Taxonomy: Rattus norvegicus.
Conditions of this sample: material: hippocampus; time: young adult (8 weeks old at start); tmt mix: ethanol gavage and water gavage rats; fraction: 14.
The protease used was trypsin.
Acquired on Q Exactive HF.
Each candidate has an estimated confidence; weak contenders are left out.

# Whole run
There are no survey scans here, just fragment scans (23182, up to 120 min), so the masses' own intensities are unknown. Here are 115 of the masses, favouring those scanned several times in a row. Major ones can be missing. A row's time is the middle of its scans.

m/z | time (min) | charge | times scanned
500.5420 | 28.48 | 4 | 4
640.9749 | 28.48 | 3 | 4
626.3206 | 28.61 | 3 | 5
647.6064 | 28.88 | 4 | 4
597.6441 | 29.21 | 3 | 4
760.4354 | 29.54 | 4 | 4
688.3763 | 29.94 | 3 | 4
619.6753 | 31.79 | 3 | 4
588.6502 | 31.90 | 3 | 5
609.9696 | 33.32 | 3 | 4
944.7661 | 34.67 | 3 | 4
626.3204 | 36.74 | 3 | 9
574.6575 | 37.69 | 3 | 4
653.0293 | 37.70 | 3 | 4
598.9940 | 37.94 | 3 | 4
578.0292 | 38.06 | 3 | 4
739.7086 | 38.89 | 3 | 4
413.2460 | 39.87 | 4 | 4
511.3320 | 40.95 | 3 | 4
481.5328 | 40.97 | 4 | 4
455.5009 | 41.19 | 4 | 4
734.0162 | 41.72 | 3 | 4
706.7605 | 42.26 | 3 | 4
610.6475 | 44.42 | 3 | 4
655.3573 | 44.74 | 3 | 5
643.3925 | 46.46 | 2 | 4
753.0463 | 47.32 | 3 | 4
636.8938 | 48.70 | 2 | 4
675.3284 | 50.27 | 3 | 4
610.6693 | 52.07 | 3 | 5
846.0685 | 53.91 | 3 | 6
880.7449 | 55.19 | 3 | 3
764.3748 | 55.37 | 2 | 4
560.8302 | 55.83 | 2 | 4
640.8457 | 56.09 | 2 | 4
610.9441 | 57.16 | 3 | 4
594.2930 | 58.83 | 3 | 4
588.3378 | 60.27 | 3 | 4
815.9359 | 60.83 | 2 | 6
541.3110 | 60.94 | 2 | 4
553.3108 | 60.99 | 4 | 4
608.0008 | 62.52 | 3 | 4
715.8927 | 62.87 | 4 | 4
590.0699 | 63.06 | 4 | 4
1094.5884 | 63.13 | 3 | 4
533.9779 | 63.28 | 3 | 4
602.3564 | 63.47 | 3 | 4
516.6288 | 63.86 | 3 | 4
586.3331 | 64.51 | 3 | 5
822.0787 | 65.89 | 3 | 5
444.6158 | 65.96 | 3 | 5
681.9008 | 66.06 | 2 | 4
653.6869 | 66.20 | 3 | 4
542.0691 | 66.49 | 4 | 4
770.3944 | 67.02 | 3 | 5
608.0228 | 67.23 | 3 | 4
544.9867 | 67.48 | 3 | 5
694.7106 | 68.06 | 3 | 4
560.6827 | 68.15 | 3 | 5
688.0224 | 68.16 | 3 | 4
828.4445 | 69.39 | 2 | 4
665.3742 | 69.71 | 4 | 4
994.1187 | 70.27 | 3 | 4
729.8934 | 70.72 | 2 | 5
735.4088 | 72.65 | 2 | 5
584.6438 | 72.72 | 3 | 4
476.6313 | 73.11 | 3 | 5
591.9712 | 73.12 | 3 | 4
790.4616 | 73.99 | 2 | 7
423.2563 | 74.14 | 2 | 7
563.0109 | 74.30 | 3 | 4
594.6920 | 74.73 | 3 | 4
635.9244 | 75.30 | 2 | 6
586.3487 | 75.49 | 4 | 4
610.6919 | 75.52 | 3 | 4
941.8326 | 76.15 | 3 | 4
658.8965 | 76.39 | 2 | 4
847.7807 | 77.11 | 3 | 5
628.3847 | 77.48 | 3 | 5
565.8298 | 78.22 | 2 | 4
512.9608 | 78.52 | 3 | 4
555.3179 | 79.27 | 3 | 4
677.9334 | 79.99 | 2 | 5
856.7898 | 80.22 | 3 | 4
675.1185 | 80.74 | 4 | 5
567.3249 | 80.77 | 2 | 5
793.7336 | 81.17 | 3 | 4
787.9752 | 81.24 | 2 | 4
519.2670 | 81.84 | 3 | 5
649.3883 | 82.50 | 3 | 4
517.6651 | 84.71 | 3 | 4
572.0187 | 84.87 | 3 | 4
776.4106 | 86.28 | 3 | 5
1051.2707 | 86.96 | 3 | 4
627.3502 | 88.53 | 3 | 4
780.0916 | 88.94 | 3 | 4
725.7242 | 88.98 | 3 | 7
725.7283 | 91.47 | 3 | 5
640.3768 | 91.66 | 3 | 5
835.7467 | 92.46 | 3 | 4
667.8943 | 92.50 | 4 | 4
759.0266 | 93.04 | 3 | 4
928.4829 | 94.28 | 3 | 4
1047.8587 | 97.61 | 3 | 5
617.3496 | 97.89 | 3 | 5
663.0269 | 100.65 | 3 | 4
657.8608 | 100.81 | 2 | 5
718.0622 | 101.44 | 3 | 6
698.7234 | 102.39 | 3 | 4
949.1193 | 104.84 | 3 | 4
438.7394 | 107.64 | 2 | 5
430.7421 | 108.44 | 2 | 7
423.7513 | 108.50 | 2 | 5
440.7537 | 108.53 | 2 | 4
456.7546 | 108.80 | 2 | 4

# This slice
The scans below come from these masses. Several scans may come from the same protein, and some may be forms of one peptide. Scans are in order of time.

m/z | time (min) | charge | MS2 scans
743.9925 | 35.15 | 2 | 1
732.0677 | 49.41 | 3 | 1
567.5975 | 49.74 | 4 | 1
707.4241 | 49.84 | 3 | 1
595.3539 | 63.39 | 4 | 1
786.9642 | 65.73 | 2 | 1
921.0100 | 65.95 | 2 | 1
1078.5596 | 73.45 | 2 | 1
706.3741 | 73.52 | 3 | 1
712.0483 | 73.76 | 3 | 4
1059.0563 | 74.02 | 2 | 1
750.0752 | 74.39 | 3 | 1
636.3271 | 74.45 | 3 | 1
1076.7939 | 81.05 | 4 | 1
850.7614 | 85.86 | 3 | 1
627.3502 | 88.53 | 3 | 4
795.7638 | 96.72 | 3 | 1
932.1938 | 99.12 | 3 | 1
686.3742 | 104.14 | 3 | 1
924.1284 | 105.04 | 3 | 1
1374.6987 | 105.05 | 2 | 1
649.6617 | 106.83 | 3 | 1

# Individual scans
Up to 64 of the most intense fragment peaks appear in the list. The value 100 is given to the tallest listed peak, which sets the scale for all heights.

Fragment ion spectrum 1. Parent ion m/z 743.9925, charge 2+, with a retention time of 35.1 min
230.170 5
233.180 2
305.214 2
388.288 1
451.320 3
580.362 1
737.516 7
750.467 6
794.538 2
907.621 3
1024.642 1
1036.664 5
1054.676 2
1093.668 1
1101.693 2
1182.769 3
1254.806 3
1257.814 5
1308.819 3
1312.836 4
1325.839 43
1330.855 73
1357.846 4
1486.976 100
Explained peaks: no assignments
Hits: none found

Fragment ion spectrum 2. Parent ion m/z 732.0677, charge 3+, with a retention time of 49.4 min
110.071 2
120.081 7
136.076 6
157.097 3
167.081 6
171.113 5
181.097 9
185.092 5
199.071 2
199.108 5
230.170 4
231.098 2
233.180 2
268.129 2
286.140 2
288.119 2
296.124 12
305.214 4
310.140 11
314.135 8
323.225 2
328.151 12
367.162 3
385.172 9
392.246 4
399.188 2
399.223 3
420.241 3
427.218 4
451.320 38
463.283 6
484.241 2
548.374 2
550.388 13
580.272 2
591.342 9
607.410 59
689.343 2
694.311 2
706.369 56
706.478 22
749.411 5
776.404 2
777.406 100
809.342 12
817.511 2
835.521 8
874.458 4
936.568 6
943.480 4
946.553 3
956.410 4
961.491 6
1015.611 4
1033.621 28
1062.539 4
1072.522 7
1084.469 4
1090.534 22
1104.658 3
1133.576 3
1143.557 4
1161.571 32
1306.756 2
Explained peaks: 451.32: y1 | 550.39: y2 | 607.41: y3 | 706.48: y4 | 835.52: y5 | 936.57: y6 | 1033.62: y7 | 1104.66: y8 | 392.25: b1 | 463.28: b2 | 591.34: b3 | 706.37: b4 | 777.41: b5 | 874.46: b6 | 961.49: b7 | 1090.53: b8 | 1161.57: b9 | 817.51: y5-H2O | 1015.61: y7-H2O | 689.34: b4-NH3 | 943.48: b7-H2O | 1072.52: b8-H2O | 1143.56: b9-H2O | 749.41: a5 | 1062.54: a8 | 1133.58: a9 | 157.10: int VG | 167.08: int PS-H2O | 171.11: int PT-CO | 181.10: int PT-H2O | 185.09: int PS | 199.11: int PT | 231.10: int TE | 268.13: int EVG-H2O | 286.14: int EVG | 288.12: int SEA | 296.12: int PSE-H2O | 310.14: int PTE-H2O | 314.14: int PSE | 328.15: int PTE | 385.17: int APSE | 399.19: int EAPT | 427.22: int PTEV | 484.24: int PTEVG | 305.21: tag ion
Hits: {"[TMTpro]-SAQDAPSEAPTEVGVK[TMTpro]": "99%"}

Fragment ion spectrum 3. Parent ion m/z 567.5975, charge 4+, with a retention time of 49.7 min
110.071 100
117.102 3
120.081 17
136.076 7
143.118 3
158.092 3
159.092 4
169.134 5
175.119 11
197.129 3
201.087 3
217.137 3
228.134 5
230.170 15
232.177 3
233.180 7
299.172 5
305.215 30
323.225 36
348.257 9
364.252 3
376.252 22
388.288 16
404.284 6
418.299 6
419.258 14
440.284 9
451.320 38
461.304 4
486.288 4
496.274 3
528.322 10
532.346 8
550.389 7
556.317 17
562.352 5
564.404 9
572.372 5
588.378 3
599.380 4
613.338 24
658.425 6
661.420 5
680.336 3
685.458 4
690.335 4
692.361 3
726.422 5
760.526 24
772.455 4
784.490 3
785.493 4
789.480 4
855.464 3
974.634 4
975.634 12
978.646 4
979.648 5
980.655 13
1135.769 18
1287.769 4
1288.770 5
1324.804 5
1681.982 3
Explained peaks: 451.32: y1 | 550.39: y2 | 784.49: y4 | 419.26: b1 | 556.32: b2 | 613.34: b3 | 726.42: b4 | 855.46: b5 | 1287.77: b6 | 528.32: a2 | 110.07: imm(H) | 120.08: imm(F) | 305.22: tag ion | 1288.77: b6 isotope
Hits: {"[TMTpro]-NHGLEK[TMTpro]PVSFVK[TMTpro]": "99%"}

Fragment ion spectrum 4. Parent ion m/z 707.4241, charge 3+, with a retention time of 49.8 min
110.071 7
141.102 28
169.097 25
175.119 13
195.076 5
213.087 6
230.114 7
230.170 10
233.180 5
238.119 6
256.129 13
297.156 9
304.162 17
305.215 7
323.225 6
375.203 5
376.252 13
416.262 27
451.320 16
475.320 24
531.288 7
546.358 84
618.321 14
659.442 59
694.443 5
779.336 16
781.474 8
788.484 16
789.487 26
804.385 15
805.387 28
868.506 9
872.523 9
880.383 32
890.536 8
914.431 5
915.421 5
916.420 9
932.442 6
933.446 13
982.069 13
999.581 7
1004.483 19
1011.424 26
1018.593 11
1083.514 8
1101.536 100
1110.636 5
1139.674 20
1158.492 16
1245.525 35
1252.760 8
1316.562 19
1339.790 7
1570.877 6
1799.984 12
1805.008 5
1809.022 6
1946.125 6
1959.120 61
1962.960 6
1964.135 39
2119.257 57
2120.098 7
Explained peaks: 451.32: y1 | 694.44: y4 | 781.47: y5 | 868.51: y6 | 1110.64: y8 | 1139.67: b4 | 1252.76: b5 | 1339.79: b6 | 1570.88: b9 | 305.22: tag ion
Hits: {"[TMTpro]-K[TMTpro]C[Carbamidomethyl]IELSSGSVK[TMTpro]": "90%"}

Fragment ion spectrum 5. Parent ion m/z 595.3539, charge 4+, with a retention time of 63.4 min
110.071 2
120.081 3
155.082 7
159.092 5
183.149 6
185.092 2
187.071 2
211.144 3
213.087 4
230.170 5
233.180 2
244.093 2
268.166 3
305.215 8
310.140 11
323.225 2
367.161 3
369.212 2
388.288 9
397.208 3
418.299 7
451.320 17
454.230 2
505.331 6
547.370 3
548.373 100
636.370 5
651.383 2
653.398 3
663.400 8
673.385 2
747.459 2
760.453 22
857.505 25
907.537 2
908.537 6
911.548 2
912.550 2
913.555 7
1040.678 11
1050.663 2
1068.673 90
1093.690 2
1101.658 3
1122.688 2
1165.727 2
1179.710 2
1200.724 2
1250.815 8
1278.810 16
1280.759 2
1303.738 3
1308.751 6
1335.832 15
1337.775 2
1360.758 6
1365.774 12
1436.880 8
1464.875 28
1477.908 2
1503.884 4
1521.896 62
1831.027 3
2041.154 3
Explained peaks: 451.32: y1 | 548.37: y2 | 663.40: y3 | 760.45: y4 | 857.51: y5 | 418.30: b1 | 505.33: b2 | 636.37: b3 | 1068.67: b4 | 1165.73: b5 | 1278.81: b6 | 1335.83: b7 | 1464.88: b8 | 1521.90: b9 | 1831.03: b12 | 1050.66: b4-H2O | 1503.88: b9-H2O | 1040.68: a4 | 1250.82: a6 | 1436.88: a8 | 155.08: int GP | 183.15: int PL-CO | 185.09: int PD-CO | 187.07: int GE | 211.14: int PL | 213.09: int PD | 244.09: int GEG | 268.17: int PLG | 310.14: int PPD | 367.16: int GPPD | 397.21: int PLGE | 454.23: int PLGEG | 651.38: int SMK[TMTpro] | 305.22: tag ion
Hits: {"[TMTpro]-LSMK[TMTpro]PLGEGPPDPK[TMTpro]": "99%"}

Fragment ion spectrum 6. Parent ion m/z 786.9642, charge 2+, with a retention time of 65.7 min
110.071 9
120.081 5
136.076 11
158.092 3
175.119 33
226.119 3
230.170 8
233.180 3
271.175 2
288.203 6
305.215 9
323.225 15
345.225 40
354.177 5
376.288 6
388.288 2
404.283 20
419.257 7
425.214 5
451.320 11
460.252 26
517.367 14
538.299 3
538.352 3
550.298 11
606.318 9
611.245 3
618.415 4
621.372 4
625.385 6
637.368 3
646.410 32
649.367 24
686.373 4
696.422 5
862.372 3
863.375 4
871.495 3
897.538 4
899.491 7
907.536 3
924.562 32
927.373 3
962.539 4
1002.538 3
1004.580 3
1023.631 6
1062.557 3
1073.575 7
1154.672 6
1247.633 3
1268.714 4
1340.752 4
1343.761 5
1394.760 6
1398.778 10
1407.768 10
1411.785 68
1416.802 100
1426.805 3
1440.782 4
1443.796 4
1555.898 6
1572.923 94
Explained peaks: 175.12: y1 | 288.20: y2 | 924.56: y8 | 1023.63: y9 | 1154.67: y10 | 419.26: b1 | 550.30: b2 | 649.37: b3 | 1002.54: b6 | 1073.58: b7 | 158.09: y1-NH3 | 271.18: y2-NH3 | 907.54: y8-NH3 | 621.37: a3 | 1572.92: precursor | 305.22: tag ion
Hits: {"[TMTpro]-NMVPQQALVIR": "99%"}

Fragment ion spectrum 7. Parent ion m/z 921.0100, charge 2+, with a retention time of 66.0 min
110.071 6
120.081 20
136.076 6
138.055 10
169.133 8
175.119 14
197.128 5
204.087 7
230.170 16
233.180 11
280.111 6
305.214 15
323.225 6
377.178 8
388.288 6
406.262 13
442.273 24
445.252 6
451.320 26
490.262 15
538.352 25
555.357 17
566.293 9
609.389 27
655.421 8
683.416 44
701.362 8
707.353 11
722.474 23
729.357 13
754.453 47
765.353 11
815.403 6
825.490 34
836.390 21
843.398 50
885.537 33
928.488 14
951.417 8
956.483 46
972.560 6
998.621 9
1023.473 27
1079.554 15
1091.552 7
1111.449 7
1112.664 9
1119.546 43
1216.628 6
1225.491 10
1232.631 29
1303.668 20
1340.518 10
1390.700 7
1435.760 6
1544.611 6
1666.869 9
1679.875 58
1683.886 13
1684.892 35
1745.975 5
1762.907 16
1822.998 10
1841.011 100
Explained peaks: 451.32: y1 | 538.35: y2 | 609.39: y3 | 722.47: y4 | 885.54: y5 | 998.62: y6 | 1112.66: y7 | 1435.76: y9 | 406.26: b1 | 566.29: b2 | 729.36: b3 | 843.40: b4 | 956.48: b5 | 1119.55: b6 | 1232.63: b7 | 1303.67: b8 | 1390.70: b9 | 701.36: a3 | 815.40: a4 | 928.49: a5 | 1091.55: a6 | 1841.01: precursor | 136.08: imm(Y) | 305.21: tag ion
Hits: {"[TMTpro]-TC[Carbamidomethyl]YNIYLASK[TMTpro]": "99%"}

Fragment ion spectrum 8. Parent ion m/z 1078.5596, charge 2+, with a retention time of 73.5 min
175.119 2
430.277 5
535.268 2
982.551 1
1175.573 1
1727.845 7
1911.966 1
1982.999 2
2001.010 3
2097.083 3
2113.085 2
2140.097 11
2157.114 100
Explained peaks: 175.12: y1 | 430.28: y4 | 982.55: b7
Hits: {"[TMTpro]-GVGIISEGNETVEDIAAR with a sodium ion in place of a proton (+21.982 Da); the site is not settled": "40%"}

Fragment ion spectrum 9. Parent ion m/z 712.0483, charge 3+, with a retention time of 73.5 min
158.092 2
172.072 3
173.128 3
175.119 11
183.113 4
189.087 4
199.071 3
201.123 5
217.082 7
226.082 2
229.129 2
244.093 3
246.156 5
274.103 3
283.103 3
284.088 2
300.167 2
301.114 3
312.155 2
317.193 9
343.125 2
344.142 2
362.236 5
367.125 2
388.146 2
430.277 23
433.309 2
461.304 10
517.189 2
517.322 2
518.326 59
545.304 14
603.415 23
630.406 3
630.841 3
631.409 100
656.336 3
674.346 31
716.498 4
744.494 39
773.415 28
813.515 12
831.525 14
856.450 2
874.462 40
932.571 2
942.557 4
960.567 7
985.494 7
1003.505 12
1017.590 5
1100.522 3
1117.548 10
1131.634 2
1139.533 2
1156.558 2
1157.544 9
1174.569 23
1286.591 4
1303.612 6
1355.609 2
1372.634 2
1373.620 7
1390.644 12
Explained peaks: 175.12: y1 | 246.16: y2 | 317.19: y3 | 430.28: y4 | 545.30: y5 | 674.35: y6 | 773.42: y7 | 874.46: y8 | 1003.51: y9 | 1117.55: y10 | 1174.57: y11 | 1303.61: y12 | 1390.64: y13 | 362.24: b1 | 461.30: b2 | 518.33: b3 | 631.41: b4 | 744.49: b5 | 831.53: b6 | 960.57: b7 | 1017.59: b8 | 1131.63: b9 | 158.09: y1-NH3 | 229.13: y2-NH3 | 300.17: y3-NH3 | 656.34: y6-H2O | 856.45: y8-H2O | 985.49: y9-H2O | 1100.52: y10-NH3 | 1156.56: y11-H2O | 1157.54: y11-NH3 | 1286.59: y12-NH3 | 1372.63: y13-H2O | 1373.62: y13-NH3 | 813.52: b6-H2O | 942.56: b7-H2O | 433.31: a2 | 603.42: a4 | 716.50: a5 | 932.57: a7 | 172.07: int GN | 173.13: int IS-CO | 183.11: int IS-H2O | 189.09: int SE-CO | 199.07: int SE-H2O | 201.12: int IS | 217.08: int SE | 226.08: int NE-H2O | 244.09: int NE | 274.10: int SEG | 283.10: int EGN-H2O | 301.11: int EGN | 344.14: int VED | 388.15: int SEGN
Hits: {"[TMTpro]-GVGIISEGNETVEDIAAR": "99%"}

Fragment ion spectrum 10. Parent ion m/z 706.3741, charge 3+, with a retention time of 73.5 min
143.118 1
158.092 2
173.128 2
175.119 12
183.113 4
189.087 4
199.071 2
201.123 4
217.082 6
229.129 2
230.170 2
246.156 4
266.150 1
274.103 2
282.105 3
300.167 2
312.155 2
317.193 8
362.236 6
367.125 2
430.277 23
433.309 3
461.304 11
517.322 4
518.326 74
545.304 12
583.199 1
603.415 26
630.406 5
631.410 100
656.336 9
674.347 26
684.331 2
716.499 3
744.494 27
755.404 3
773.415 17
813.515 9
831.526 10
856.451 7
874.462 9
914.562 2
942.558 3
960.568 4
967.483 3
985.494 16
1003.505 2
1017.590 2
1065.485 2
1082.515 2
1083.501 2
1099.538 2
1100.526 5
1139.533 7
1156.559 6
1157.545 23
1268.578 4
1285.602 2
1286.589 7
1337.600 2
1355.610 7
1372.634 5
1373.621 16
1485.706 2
Against scan 9, this peptide measures about 17.02 Da lighter. Recurring here: scan 9's y2, y3, y4, y5, y6, y7, y8 and y9. Moved by the same mass: that scan's y10 to 1100.53, y11 to 1157.55, y12 to 1286.59, y13 to 1373.62.
Explained peaks: 175.12: y1 | 246.16: y2 | 317.19: y3 | 430.28: y4 | 545.30: y5 | 674.35: y6 | 773.42: y7 | 874.46: y8 | 1003.51: y9 | 1100.53: y10 | 1157.55: y11 | 1286.59: y12 | 1373.62: y13 | 362.24: b1 | 461.30: b2 | 518.33: b3 | 631.41: b4 | 744.49: b5 | 831.53: b6 | 960.57: b7 | 1017.59: b8 | 158.09: y1-NH3 | 229.13: y2-NH3 | 300.17: y3-NH3 | 656.34: y6-H2O | 755.40: y7-H2O | 856.45: y8-H2O | 985.49: y9-H2O | 1082.52: y10-H2O | 1083.50: y10-NH3 | 1139.53: y11-H2O | 1268.58: y12-H2O | 1355.61: y13-H2O | 813.52: b6-H2O | 942.56: b7-H2O | 433.31: a2 | 603.42: a4 | 716.50: a5 | 173.13: int IS-CO | 183.11: int IS-H2O | 189.09: int SE-CO | 199.07: int SE-H2O | 201.12: int IS | 217.08: int SE | 274.10: int SEG
Hits: {"[TMTpro]-GVGIISEGN[Ammonia-loss]ETVEDIAAR": "90%"}

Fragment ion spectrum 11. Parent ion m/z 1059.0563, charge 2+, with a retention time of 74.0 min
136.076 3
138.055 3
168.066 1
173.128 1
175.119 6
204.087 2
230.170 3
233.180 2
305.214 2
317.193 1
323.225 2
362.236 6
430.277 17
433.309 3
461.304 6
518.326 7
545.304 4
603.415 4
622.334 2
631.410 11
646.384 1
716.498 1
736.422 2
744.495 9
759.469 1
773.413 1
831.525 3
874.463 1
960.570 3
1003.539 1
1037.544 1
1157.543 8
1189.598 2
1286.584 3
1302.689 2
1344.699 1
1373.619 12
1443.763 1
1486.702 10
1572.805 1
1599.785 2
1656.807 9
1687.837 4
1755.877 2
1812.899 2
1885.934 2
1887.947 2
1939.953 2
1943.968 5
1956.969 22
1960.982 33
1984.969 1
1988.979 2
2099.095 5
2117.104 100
Same neutral mass as scan 10, in a different charge state. Recurring here: that scan's y3, y4, y5, y7, y8, y11, y12 and y13.
Explained peaks: 175.12: y1 | 317.19: y3 | 430.28: y4 | 545.30: y5 | 773.41: y7 | 874.46: y8 | 1157.54: y11 | 1286.58: y12 | 1373.62: y13 | 1486.70: y14 | 1599.79: y15 | 1656.81: y16 | 1755.88: y17 | 362.24: b1 | 461.30: b2 | 518.33: b3 | 631.41: b4 | 744.50: b5 | 831.53: b6 | 960.57: b7 | 1344.70: b11 | 1443.76: b12 | 1572.81: b13 | 1687.84: b14 | 433.31: a2 | 603.42: a4 | 716.50: a5 | 2117.10: precursor | 305.21: tag ion
Hits: {"[TMTpro]-GVGIISEGN[Ammonia-loss]ETVEDIAAR": "70%"}

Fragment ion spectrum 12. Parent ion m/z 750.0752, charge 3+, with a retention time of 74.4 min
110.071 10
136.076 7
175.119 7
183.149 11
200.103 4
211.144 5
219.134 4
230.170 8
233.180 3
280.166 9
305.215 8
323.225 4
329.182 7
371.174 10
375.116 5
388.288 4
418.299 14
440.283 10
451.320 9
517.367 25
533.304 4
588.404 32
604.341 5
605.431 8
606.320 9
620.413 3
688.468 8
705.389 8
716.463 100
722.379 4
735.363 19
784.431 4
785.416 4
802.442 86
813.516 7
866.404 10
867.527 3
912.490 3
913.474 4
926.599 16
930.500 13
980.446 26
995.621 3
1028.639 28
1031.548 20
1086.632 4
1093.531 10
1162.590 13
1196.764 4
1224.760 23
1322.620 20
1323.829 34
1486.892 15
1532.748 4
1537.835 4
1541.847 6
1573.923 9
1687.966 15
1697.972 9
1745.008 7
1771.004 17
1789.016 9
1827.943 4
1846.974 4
Explained peaks: 175.12: y1 | 533.30: y5 | 604.34: y6 | 705.39: y7 | 802.44: y8 | 930.50: y9 | 1031.55: y10 | 1162.59: y11 | 1322.62: y12 | 1532.75: y14 | 418.30: b1 | 517.37: b2 | 588.40: b3 | 716.46: b4 | 813.52: b5 | 926.60: b6 | 1086.63: b7 | 784.43: y8-H2O | 785.42: y8-NH3 | 912.49: y9-H2O | 913.47: y9-NH3 | 688.47: a4 | 183.15: int PL-CO | 200.10: int AQ | 211.14: int PL | 371.17: int PLC[Carbamidomethyl] | 305.22: tag ion
Hits: {"[TMTpro]-LVAQPLC[Carbamidomethyl]MTQPTASGTLR": "99%"}

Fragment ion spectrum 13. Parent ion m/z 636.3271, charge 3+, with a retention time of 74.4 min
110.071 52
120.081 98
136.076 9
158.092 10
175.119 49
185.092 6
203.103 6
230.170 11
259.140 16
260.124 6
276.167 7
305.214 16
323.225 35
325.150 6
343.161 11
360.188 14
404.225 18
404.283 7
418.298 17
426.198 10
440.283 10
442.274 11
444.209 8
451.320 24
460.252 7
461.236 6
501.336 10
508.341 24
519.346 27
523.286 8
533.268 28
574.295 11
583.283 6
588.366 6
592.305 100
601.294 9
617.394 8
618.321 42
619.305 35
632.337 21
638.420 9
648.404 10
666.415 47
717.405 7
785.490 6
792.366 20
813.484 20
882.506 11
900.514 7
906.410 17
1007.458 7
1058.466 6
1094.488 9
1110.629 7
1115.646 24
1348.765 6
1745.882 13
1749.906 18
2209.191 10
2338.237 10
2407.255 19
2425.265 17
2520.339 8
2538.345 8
Explained peaks: 175.12: y1 | 404.23: y4 | 533.27: y5 | 632.34: y6 | 792.37: y7 | 906.41: y8 | 1007.46: y9 | 1094.49: y10 | 418.30: b1 | 519.35: b2 | 666.42: b3 | 813.48: b4 | 900.51: b5 | 158.09: y1-NH3 | 501.34: b2-H2O | 648.40: b3-H2O | 882.51: b5-H2O | 638.42: a3 | 785.49: a4 | 120.08: imm(F) | 305.21: tag ion
Hits: {"[TMTpro]-ITFFSTNC[Carbamidomethyl]VEGTAR": "95%"}

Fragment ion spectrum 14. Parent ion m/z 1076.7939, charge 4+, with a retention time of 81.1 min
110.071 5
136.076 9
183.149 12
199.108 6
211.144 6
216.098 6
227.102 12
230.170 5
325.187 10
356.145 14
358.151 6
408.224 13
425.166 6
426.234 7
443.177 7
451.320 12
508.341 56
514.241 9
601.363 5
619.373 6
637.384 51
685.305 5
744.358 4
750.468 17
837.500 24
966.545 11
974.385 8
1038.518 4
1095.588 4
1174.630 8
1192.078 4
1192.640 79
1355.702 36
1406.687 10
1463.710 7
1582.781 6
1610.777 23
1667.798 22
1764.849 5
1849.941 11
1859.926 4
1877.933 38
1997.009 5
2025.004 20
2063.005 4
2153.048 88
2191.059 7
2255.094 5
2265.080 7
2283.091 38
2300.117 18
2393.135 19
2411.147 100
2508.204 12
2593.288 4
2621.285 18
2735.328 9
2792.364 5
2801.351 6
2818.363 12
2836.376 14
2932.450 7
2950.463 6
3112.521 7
Explained peaks: 451.32: y1 | 508.34: y2 | 637.38: y3 | 750.47: y4 | 837.50: y5 | 966.55: y6 | 1095.59: y7 | 1192.64: y8 | 1355.70: y9 | 358.15: b3 | 514.24: b5 | 974.39: b9 | 1406.69: b10 | 1463.71: b11 | 1610.78: b12 | 1667.80: b13 | 1764.85: b14 | 1877.93: b15 | 2025.00: b16 | 2283.09: b18 | 2411.15: b19 | 2508.20: b20 | 2621.29: b21 | 2735.33: b22 | 2836.38: b23 | 3112.52: b25 | 619.37: y3-H2O | 1174.63: y8-H2O | 1859.93: b15-H2O | 2265.08: b18-H2O | 2393.14: b19-H2O | 2818.36: b23-H2O | 2932.45: b24-NH3 | 1582.78: a12 | 1849.94: a15 | 1997.01: a16 | 2255.09: a18 | 2593.29: a21 | 183.15: int PI-CO | 199.11: int PE-CO | 211.14: int PI | 216.10: int NT | 227.10: int PE | 325.19: int PIN | 356.15: int PEE | 426.23: int PINT | 443.18: int PEES | 685.31: int PEESLE | 744.36: int PIFEEQ | 110.07: imm(H) | 136.08: imm(Y)
Hits: {"YGHGVSEEDK[TMTpro]GFGPIFEEQPINTIYPEESLEGK[TMTpro]": "99%"}

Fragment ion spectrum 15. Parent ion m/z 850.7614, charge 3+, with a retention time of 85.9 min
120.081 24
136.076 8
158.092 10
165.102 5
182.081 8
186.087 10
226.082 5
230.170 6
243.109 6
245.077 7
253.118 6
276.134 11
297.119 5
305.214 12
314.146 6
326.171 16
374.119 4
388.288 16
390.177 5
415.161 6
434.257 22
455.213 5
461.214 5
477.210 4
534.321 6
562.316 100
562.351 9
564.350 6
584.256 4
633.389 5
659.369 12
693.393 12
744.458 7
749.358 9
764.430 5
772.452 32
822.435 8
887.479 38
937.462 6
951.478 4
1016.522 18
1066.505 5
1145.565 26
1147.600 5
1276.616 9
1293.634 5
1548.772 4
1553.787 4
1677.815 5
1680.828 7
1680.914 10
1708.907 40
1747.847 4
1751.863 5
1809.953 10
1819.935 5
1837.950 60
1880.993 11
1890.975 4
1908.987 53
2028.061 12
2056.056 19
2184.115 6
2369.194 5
Explained peaks: 182.08: y1 | 253.12: y2 | 434.26: b1 | 562.32: b2 | 659.37: b3 | 772.45: b4 | 887.48: b5 | 1016.52: b6 | 1145.57: b7 | 1276.62: b8 | 1708.91: b9 | 1837.95: b10 | 1908.99: b11 | 2056.06: b12 | 2184.12: b13 | 2369.19: b15 | 477.21: y4-H2O | 1819.94: b10-H2O | 1890.98: b11-H2O | 534.32: a2 | 744.46: a4 | 1680.91: a9 | 1809.95: a10 | 1880.99: a11 | 2028.06: a12 | 158.09: int NA-CO | 186.09: int NA | 243.11: int QN | 245.08: int DE | 276.13: int FQ | 314.15: int QNA | 326.17: int PLD | 374.12: int DEE | 390.18: int FQN | 455.21: int PLDE | 461.21: int AFQN | 562.35: int K[TMTpro]E | 564.35: int MK[TMTpro] | 584.26: int PLDEE | 633.39: int K[TMTpro]EA | 693.39: int EMK[TMTpro] | 764.43: int MK[TMTpro]EA | 822.44: int EEMK[TMTpro] | 120.08: imm(F) | 136.08: imm(Y) | 305.21: tag ion
Hits: {"[TMTpro]-EQPLDEEMK[TMTpro]EAFQNAY": "99%"}

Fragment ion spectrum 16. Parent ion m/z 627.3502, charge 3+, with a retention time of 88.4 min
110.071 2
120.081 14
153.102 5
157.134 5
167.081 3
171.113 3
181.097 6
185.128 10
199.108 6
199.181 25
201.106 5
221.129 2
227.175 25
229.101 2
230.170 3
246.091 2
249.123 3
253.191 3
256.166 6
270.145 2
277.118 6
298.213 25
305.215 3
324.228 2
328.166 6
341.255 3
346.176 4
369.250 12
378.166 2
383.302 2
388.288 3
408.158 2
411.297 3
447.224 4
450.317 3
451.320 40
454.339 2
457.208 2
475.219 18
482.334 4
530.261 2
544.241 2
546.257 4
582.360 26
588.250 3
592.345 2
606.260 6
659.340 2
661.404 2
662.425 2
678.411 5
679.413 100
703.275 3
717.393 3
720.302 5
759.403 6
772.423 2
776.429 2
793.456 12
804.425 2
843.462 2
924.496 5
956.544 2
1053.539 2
Explained peaks: 451.32: y1 | 582.36: y2 | 679.41: y3 | 793.46: y4 | 924.50: y5 | 1053.54: y6 | 227.18: b2 | 298.21: b3 | 411.30: b4 | 482.33: b5 | 956.54: b9 | 661.40: y3-H2O | 776.43: y4-NH3 | 662.43: b7-H2O | 199.18: a2 | 383.30: a4 | 454.34: a5 | 157.13: int LA-CO | 171.11: int PT-CO | 181.10: int PT-H2O | 185.13: int LA | 199.11: int PT | 201.11: int PM-CO | 221.13: int TF-CO | 229.10: int PM | 246.09: int MN | 249.12: int TF | 256.17: int ALA | 270.15: int APT | 277.12: int FE | 328.17: int PTF-H2O | 346.18: int PTF | 369.25: int LALA | 378.17: int TFE | 408.16: int FEM | 475.22: int PTFE | 606.26: int PTFEM | 720.30: int PTFEMN | 120.08: imm(F) | 305.22: tag ion
Hits: {"ILALAPTFEMNPMK[TMTpro]": "99%"}

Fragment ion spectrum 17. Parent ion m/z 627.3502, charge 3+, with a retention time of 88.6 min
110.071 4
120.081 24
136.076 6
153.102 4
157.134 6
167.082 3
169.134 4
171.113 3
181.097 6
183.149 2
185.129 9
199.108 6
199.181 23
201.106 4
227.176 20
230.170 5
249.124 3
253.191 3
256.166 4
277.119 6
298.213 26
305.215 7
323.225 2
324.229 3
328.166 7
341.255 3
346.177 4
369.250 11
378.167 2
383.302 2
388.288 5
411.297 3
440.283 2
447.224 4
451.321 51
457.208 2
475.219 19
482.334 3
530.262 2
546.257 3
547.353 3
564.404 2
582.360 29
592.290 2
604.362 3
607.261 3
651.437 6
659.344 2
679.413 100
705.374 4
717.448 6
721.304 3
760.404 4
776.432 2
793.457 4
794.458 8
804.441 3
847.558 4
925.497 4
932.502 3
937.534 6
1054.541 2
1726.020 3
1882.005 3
Same precursor as scan 16 and at about the same time. Shared peaks include scan 16's b2, b3, b4, b5, y1, y2, y3 and y4.
Explained peaks: 451.32: y1 | 582.36: y2 | 679.41: y3 | 793.46: y4 | 227.18: b2 | 298.21: b3 | 411.30: b4 | 482.33: b5 | 776.43: y4-NH3 | 592.29: y7-NH3++ | 199.18: a2 | 383.30: a4 | 157.13: int LA-CO | 171.11: int PT-CO | 181.10: int PT-H2O | 185.13: int LA | 199.11: int PT | 249.12: int TF | 256.17: int ALA | 277.12: int FE | 328.17: int PTF-H2O | 346.18: int PTF | 369.25: int LALA | 378.17: int TFE | 475.22: int PTFE | 120.08: imm(F) | 305.22: tag ion
Hits: {"ILALAPTFEMNPMK[TMTpro]": "99%"}

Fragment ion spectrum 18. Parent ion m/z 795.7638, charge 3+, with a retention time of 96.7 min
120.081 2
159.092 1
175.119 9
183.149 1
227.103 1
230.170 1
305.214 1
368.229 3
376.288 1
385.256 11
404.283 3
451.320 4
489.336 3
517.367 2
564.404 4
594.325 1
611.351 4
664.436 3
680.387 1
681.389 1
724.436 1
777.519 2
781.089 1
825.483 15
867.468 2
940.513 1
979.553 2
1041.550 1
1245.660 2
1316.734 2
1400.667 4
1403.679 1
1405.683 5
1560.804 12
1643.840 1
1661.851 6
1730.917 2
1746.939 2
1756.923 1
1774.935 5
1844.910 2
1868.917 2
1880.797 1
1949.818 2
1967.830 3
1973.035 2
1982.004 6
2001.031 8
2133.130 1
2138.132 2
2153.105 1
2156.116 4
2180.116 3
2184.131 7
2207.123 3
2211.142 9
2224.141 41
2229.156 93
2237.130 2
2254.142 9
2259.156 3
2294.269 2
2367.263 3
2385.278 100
Explained peaks: no assignments
Hits: unknown

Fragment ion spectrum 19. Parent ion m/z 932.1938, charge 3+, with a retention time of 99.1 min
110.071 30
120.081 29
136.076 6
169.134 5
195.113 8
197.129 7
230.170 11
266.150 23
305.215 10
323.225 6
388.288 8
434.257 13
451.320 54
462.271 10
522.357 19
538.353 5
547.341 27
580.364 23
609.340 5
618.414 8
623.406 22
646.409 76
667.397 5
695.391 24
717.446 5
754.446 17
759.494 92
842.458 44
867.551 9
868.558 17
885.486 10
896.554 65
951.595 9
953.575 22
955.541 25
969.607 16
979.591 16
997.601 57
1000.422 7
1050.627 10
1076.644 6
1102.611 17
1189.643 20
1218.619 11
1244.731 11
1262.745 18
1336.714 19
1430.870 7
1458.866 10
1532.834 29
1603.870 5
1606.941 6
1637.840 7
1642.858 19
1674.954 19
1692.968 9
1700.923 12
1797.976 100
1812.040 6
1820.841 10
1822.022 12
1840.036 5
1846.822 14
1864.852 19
Explained peaks: 451.32: y1 | 580.36: y2 | 695.39: y3 | 842.46: y4 | 955.54: y5 | 1102.61: y6 | 1189.64: y7 | 1336.71: y8 | 1532.83: y10 | 1603.87: y11 | 1700.92: y12 | 1797.98: y13 | 434.26: b1 | 547.34: b2 | 646.41: b3 | 759.49: b4 | 896.55: b5 | 997.60: b6 | 1262.75: b9 | 1458.87: b11 | 1692.97: b13 | 1840.04: b14 | 979.59: b6-H2O | 1076.64: b7-H2O | 1244.73: b9-H2O | 1674.95: b13-H2O | 1822.02: b14-H2O | 618.41: a3 | 868.56: a5 | 969.61: a6 | 1430.87: a11 | 1812.04: a14 | 169.13: int PV-CO | 195.11: int PP | 197.13: int PV | 266.15: int PPA | 462.27: int PPAPV | 609.34: int PPAPVF | 110.07: imm(H) | 120.08: imm(F) | 305.22: tag ion
Hits: {"[TMTpro]-ELVLHTPPAPVFSFLFDEK[TMTpro]": "99%"}

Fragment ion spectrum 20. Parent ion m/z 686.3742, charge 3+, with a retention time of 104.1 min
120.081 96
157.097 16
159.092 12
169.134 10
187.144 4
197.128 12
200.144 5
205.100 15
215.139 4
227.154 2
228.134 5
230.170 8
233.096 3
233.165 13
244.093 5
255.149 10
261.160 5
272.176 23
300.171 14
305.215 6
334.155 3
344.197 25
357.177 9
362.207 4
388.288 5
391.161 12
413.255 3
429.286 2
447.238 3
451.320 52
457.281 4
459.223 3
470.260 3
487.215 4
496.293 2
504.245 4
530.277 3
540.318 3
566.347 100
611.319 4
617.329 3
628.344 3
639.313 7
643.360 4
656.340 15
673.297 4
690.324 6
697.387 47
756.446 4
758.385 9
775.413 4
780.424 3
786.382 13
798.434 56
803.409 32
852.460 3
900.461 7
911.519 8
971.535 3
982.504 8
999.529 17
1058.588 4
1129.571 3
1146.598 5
Explained peaks: 451.32: y1 | 566.35: y2 | 697.39: y3 | 798.43: y4 | 911.52: y5 | 1058.59: y6 | 300.17: b2 | 413.26: b3 | 656.34: b5 | 803.41: b6 | 900.46: b7 | 999.53: b8 | 1146.60: b9 | 780.42: y4-H2O | 639.31: b5-NH3 | 786.38: b6-NH3 | 982.50: b8-NH3 | 1129.57: b9-NH3 | 272.18: a2 | 628.34: a5 | 775.41: a6 | 971.54: a8 | 169.13: int PV-CO | 187.14: int IT-CO | 197.13: int PV | 205.10: int TM-CO | 215.14: int IT | 228.13: int LN | 233.10: int TM | 233.17: int FI-CO | 244.09: int NE | 261.16: int FI | 344.20: int FPV | 357.18: int LNE | 362.21: int FIT | 391.16: int NEF | 457.28: int PVFI | 470.26: int LLNE | 504.25: int LNEF | 120.08: imm(F) | 159.09: imm(W) | 305.22: tag ion
Hits: {"WLLNEFPVFITMDK[TMTpro]": "99%"}

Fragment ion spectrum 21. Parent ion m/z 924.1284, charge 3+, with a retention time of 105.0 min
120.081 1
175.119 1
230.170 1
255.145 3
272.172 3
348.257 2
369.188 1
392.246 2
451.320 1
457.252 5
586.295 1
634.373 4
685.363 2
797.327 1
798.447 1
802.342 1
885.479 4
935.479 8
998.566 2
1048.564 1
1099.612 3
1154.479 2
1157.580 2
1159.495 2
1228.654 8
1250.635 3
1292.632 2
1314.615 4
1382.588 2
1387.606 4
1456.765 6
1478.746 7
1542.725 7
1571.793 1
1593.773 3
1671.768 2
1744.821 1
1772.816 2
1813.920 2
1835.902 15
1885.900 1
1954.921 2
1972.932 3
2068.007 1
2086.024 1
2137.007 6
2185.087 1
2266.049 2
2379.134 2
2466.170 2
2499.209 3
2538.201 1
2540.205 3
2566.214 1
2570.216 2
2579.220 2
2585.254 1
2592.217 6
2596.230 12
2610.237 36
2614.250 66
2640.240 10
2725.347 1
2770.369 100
Explained peaks: 175.12: y1 | 272.17: y2 | 457.25: y4 | 586.30: y5 | 685.36: y6 | 798.45: y7 | 885.48: y8 | 998.57: y9 | 1099.61: y10 | 1228.65: y11 | 1456.77: y13 | 1593.77: y14 | 1835.90: y16 | 2137.01: y18 | 2266.05: y19 | 2379.13: y20 | 392.25: b1 | 634.37: b3 | 935.48: b5 | 1048.56: b6 | 1314.62: b8 | 1542.73: b10 | 1671.77: b11 | 1772.82: b12 | 1885.90: b13 | 1972.93: b14 | 2086.02: b15 | 2185.09: b16 | 2499.21: b19 | 255.15: y2-NH3 | 369.19: y3-NH3 | 1954.92: b14-H2O | 2068.01: b15-H2O | 2579.22: b20-NH3 | 1744.82: a12 | 2770.37: precursor
Hits: {"[TMTpro]-SIEWDLEDLDETISIVEANPR with a sodium ion in place of a proton (+21.982 Da) (unlocalised)": "90%"}

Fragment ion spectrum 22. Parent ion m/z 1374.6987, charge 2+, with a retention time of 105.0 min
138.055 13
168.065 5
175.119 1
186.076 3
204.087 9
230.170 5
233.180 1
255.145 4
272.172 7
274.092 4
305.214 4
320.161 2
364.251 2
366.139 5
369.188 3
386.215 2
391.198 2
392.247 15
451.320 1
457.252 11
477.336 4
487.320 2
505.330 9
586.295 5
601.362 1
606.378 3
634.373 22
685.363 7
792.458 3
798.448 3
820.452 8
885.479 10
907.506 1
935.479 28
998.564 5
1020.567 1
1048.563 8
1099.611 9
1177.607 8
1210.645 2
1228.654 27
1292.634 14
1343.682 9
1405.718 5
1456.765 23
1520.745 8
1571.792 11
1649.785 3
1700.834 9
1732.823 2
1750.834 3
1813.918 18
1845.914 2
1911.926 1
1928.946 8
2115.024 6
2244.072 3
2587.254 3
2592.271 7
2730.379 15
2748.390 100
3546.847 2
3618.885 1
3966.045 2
Compared with scan 21, the neutral mass is about 21.98 Da lighter. The peaks in common include scan 21's y5, y6, y7, y8, y9, y10, y11 and y13. Moved by the same mass: scan 21's b8 to 1292.63, b10 to 1520.75, b11 to 1649.79, b12 to 1750.83, y14 to 1571.79.
Explained peaks: 175.12: y1 | 272.17: y2 | 386.22: y3 | 457.25: y4 | 586.30: y5 | 685.36: y6 | 798.45: y7 | 885.48: y8 | 998.56: y9 | 1099.61: y10 | 1228.65: y11 | 1343.68: y12 | 1456.77: y13 | 1571.79: y14 | 1700.83: y15 | 1813.92: y16 | 1928.95: y17 | 2115.02: y18 | 2244.07: y19 | 392.25: b1 | 505.33: b2 | 634.37: b3 | 820.45: b4 | 935.48: b5 | 1048.56: b6 | 1177.61: b7 | 1292.63: b8 | 1405.72: b9 | 1520.75: b10 | 1649.79: b11 | 1750.83: b12 | 255.15: y2-NH3 | 369.19: y3-NH3 | 1210.65: y11-H2O | 1911.93: y17-NH3 | 487.32: b2-H2O | 1732.82: b12-H2O | 1845.91: b13-H2O | 364.25: a1 | 477.34: a2 | 606.38: a3 | 792.46: a4 | 1020.57: a6 | 2748.39: precursor | 305.21: tag ion
Hits: {"[TMTpro]-SIEWDLEDLDETISIVEANPR": "99%"}

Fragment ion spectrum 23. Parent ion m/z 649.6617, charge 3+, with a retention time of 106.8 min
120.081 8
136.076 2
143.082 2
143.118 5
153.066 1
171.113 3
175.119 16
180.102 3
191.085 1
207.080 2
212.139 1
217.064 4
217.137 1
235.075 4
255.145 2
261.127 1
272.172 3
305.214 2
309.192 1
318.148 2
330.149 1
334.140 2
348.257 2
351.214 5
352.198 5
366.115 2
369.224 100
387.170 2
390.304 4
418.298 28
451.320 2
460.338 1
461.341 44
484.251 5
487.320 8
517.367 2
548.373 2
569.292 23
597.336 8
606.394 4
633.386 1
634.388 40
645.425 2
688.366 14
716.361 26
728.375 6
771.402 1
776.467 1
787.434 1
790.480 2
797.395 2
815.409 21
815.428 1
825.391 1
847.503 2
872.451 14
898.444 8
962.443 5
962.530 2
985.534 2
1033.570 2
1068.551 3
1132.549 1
Explained peaks: 175.12: y1 | 272.17: y2 | 369.22: y3 | 484.25: y4 | 597.34: y5 | 728.38: y6 | 815.41: y7 | 962.44: y8 | 418.30: b1 | 569.29: b2 | 716.36: b3 | 815.43: b4 | 872.45: b5 | 985.53: b6 | 255.15: y2-NH3 | 351.21: y3-H2O | 352.20: y3-NH3 | 797.40: y7-H2O | 898.44: y8-CH4SO | 1068.55: y10-CH4SO | 390.30: a1 | 688.37: a3 | 787.43: a4 | 143.12: int GL-CO | 171.11: int GL | 207.08: int M[Oxidation]S-CO | 217.06: int M[Oxidation]S-H2O | 235.08: int M[Oxidation]S | 261.13: int LM[Oxidation] | 318.15: int GLM[Oxidation] | 366.12: int M[Oxidation]SM | 120.08: imm(F) | 305.21: tag ion
Hits: {"[TMTpro]-LC[Trioxidation]FVGLM[Oxidation]SMIDPPR": "90%"}

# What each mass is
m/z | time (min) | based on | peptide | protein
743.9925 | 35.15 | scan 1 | unknown | -
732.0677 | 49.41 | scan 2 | [TMTpro]-SAQDAPSEAPTEVGVK[TMTpro] | Cntn1
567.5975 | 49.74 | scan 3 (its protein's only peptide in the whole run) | [TMTpro]-NHGLEK[TMTpro]PVSFVK[TMTpro] | Nbas (rests on one peptide)
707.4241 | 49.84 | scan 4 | [TMTpro]-K[TMTpro]C[Carbamidomethyl]IELSSGSVK[TMTpro] | Atp1a3
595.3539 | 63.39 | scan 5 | [TMTpro]-LSMK[TMTpro]PLGEGPPDPK[TMTpro] | Arfgef2
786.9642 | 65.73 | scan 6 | [TMTpro]-NMVPQQALVIR | Atp1a3 (or a close relative)
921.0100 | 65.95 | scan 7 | [TMTpro]-TC[Carbamidomethyl]YNIYLASK[TMTpro] | Arfgef2 (or a close relative)
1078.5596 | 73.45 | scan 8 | [TMTpro]-GVGIISEGNETVEDIAAR with a sodium ion in place of a proton (+21.982 Da) (unlocalised) (only a guess) | Atp1a3 (or a close relative), if the peptide is right
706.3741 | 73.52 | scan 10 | [TMTpro]-GVGIISEGN[Ammonia-loss]ETVEDIAAR | Atp1a3 (or a close relative)
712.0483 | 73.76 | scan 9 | [TMTpro]-GVGIISEGNETVEDIAAR | Atp1a3 (or a close relative)
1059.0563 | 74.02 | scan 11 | [TMTpro]-GVGIISEGN[Ammonia-loss]ETVEDIAAR (uncertain) | Atp1a3 (or a close relative), if the peptide is right
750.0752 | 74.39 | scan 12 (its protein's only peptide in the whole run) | [TMTpro]-LVAQPLC[Carbamidomethyl]MTQPTASGTLR | Rtkn (rests on one peptide)
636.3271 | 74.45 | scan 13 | [TMTpro]-ITFFSTNC[Carbamidomethyl]VEGTAR | Atp1a3
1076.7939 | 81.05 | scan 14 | YGHGVSEEDK[TMTpro]GFGPIFEEQPINTIYPEESLEGK[TMTpro] | Cntn1
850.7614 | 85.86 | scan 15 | [TMTpro]-EQPLDEEMK[TMTpro]EAFQNAY | Atp1a3
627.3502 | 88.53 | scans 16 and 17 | ILALAPTFEMNPMK[TMTpro] | Cntn1
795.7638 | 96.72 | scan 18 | unknown | -
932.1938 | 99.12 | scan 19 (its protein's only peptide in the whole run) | [TMTpro]-ELVLHTPPAPVFSFLFDEK[TMTpro] | Trim36 (rests on one peptide)
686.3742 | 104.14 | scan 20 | WLLNEFPVFITMDK[TMTpro] | Cntn1
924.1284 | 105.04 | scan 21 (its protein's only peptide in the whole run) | [TMTpro]-SIEWDLEDLDETISIVEANPR with a sodium ion in place of a proton (+21.982 Da); the site is not settled | Stx6 (rests on one peptide)
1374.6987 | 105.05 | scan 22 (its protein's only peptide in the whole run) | [TMTpro]-SIEWDLEDLDETISIVEANPR | Stx6 (rests on one peptide)
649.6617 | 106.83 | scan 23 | [TMTpro]-LC[Trioxidation]FVGLM[Oxidation]SMIDPPR | Atp1a3 (or a close relative)

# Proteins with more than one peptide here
- Scans 2, 14, 16, 17 and 20: 4 peptides of Contactin-1 (Cntn1, Q63198). These scans cover residues 28-60, 172-185, 408-421 and 805-820 of its 1021 residues.
- Scans 4, 6, 9, 10, 13, 15 and 23: 6 peptides of Sodium/potassium-transporting ATPase subunit alpha-3 (Atp1a3, P06687). These scans cover residues 153-163, 232-245, 448-458, 517-532, 573-586 and 620-637 of its 1013 residues. 3 of the peptides could also come from a close relative. Scans 8 and 11 may belong here too.
- Scans 5 and 7: 2 peptides of Brefeldin A-inhibited guanine nucleotide-exchange protein 2 (Arfgef2, Q7TSU1). These scans cover residues 165-174 and 391-404 of its 1791 residues. 1 of the peptides could also come from a close relative.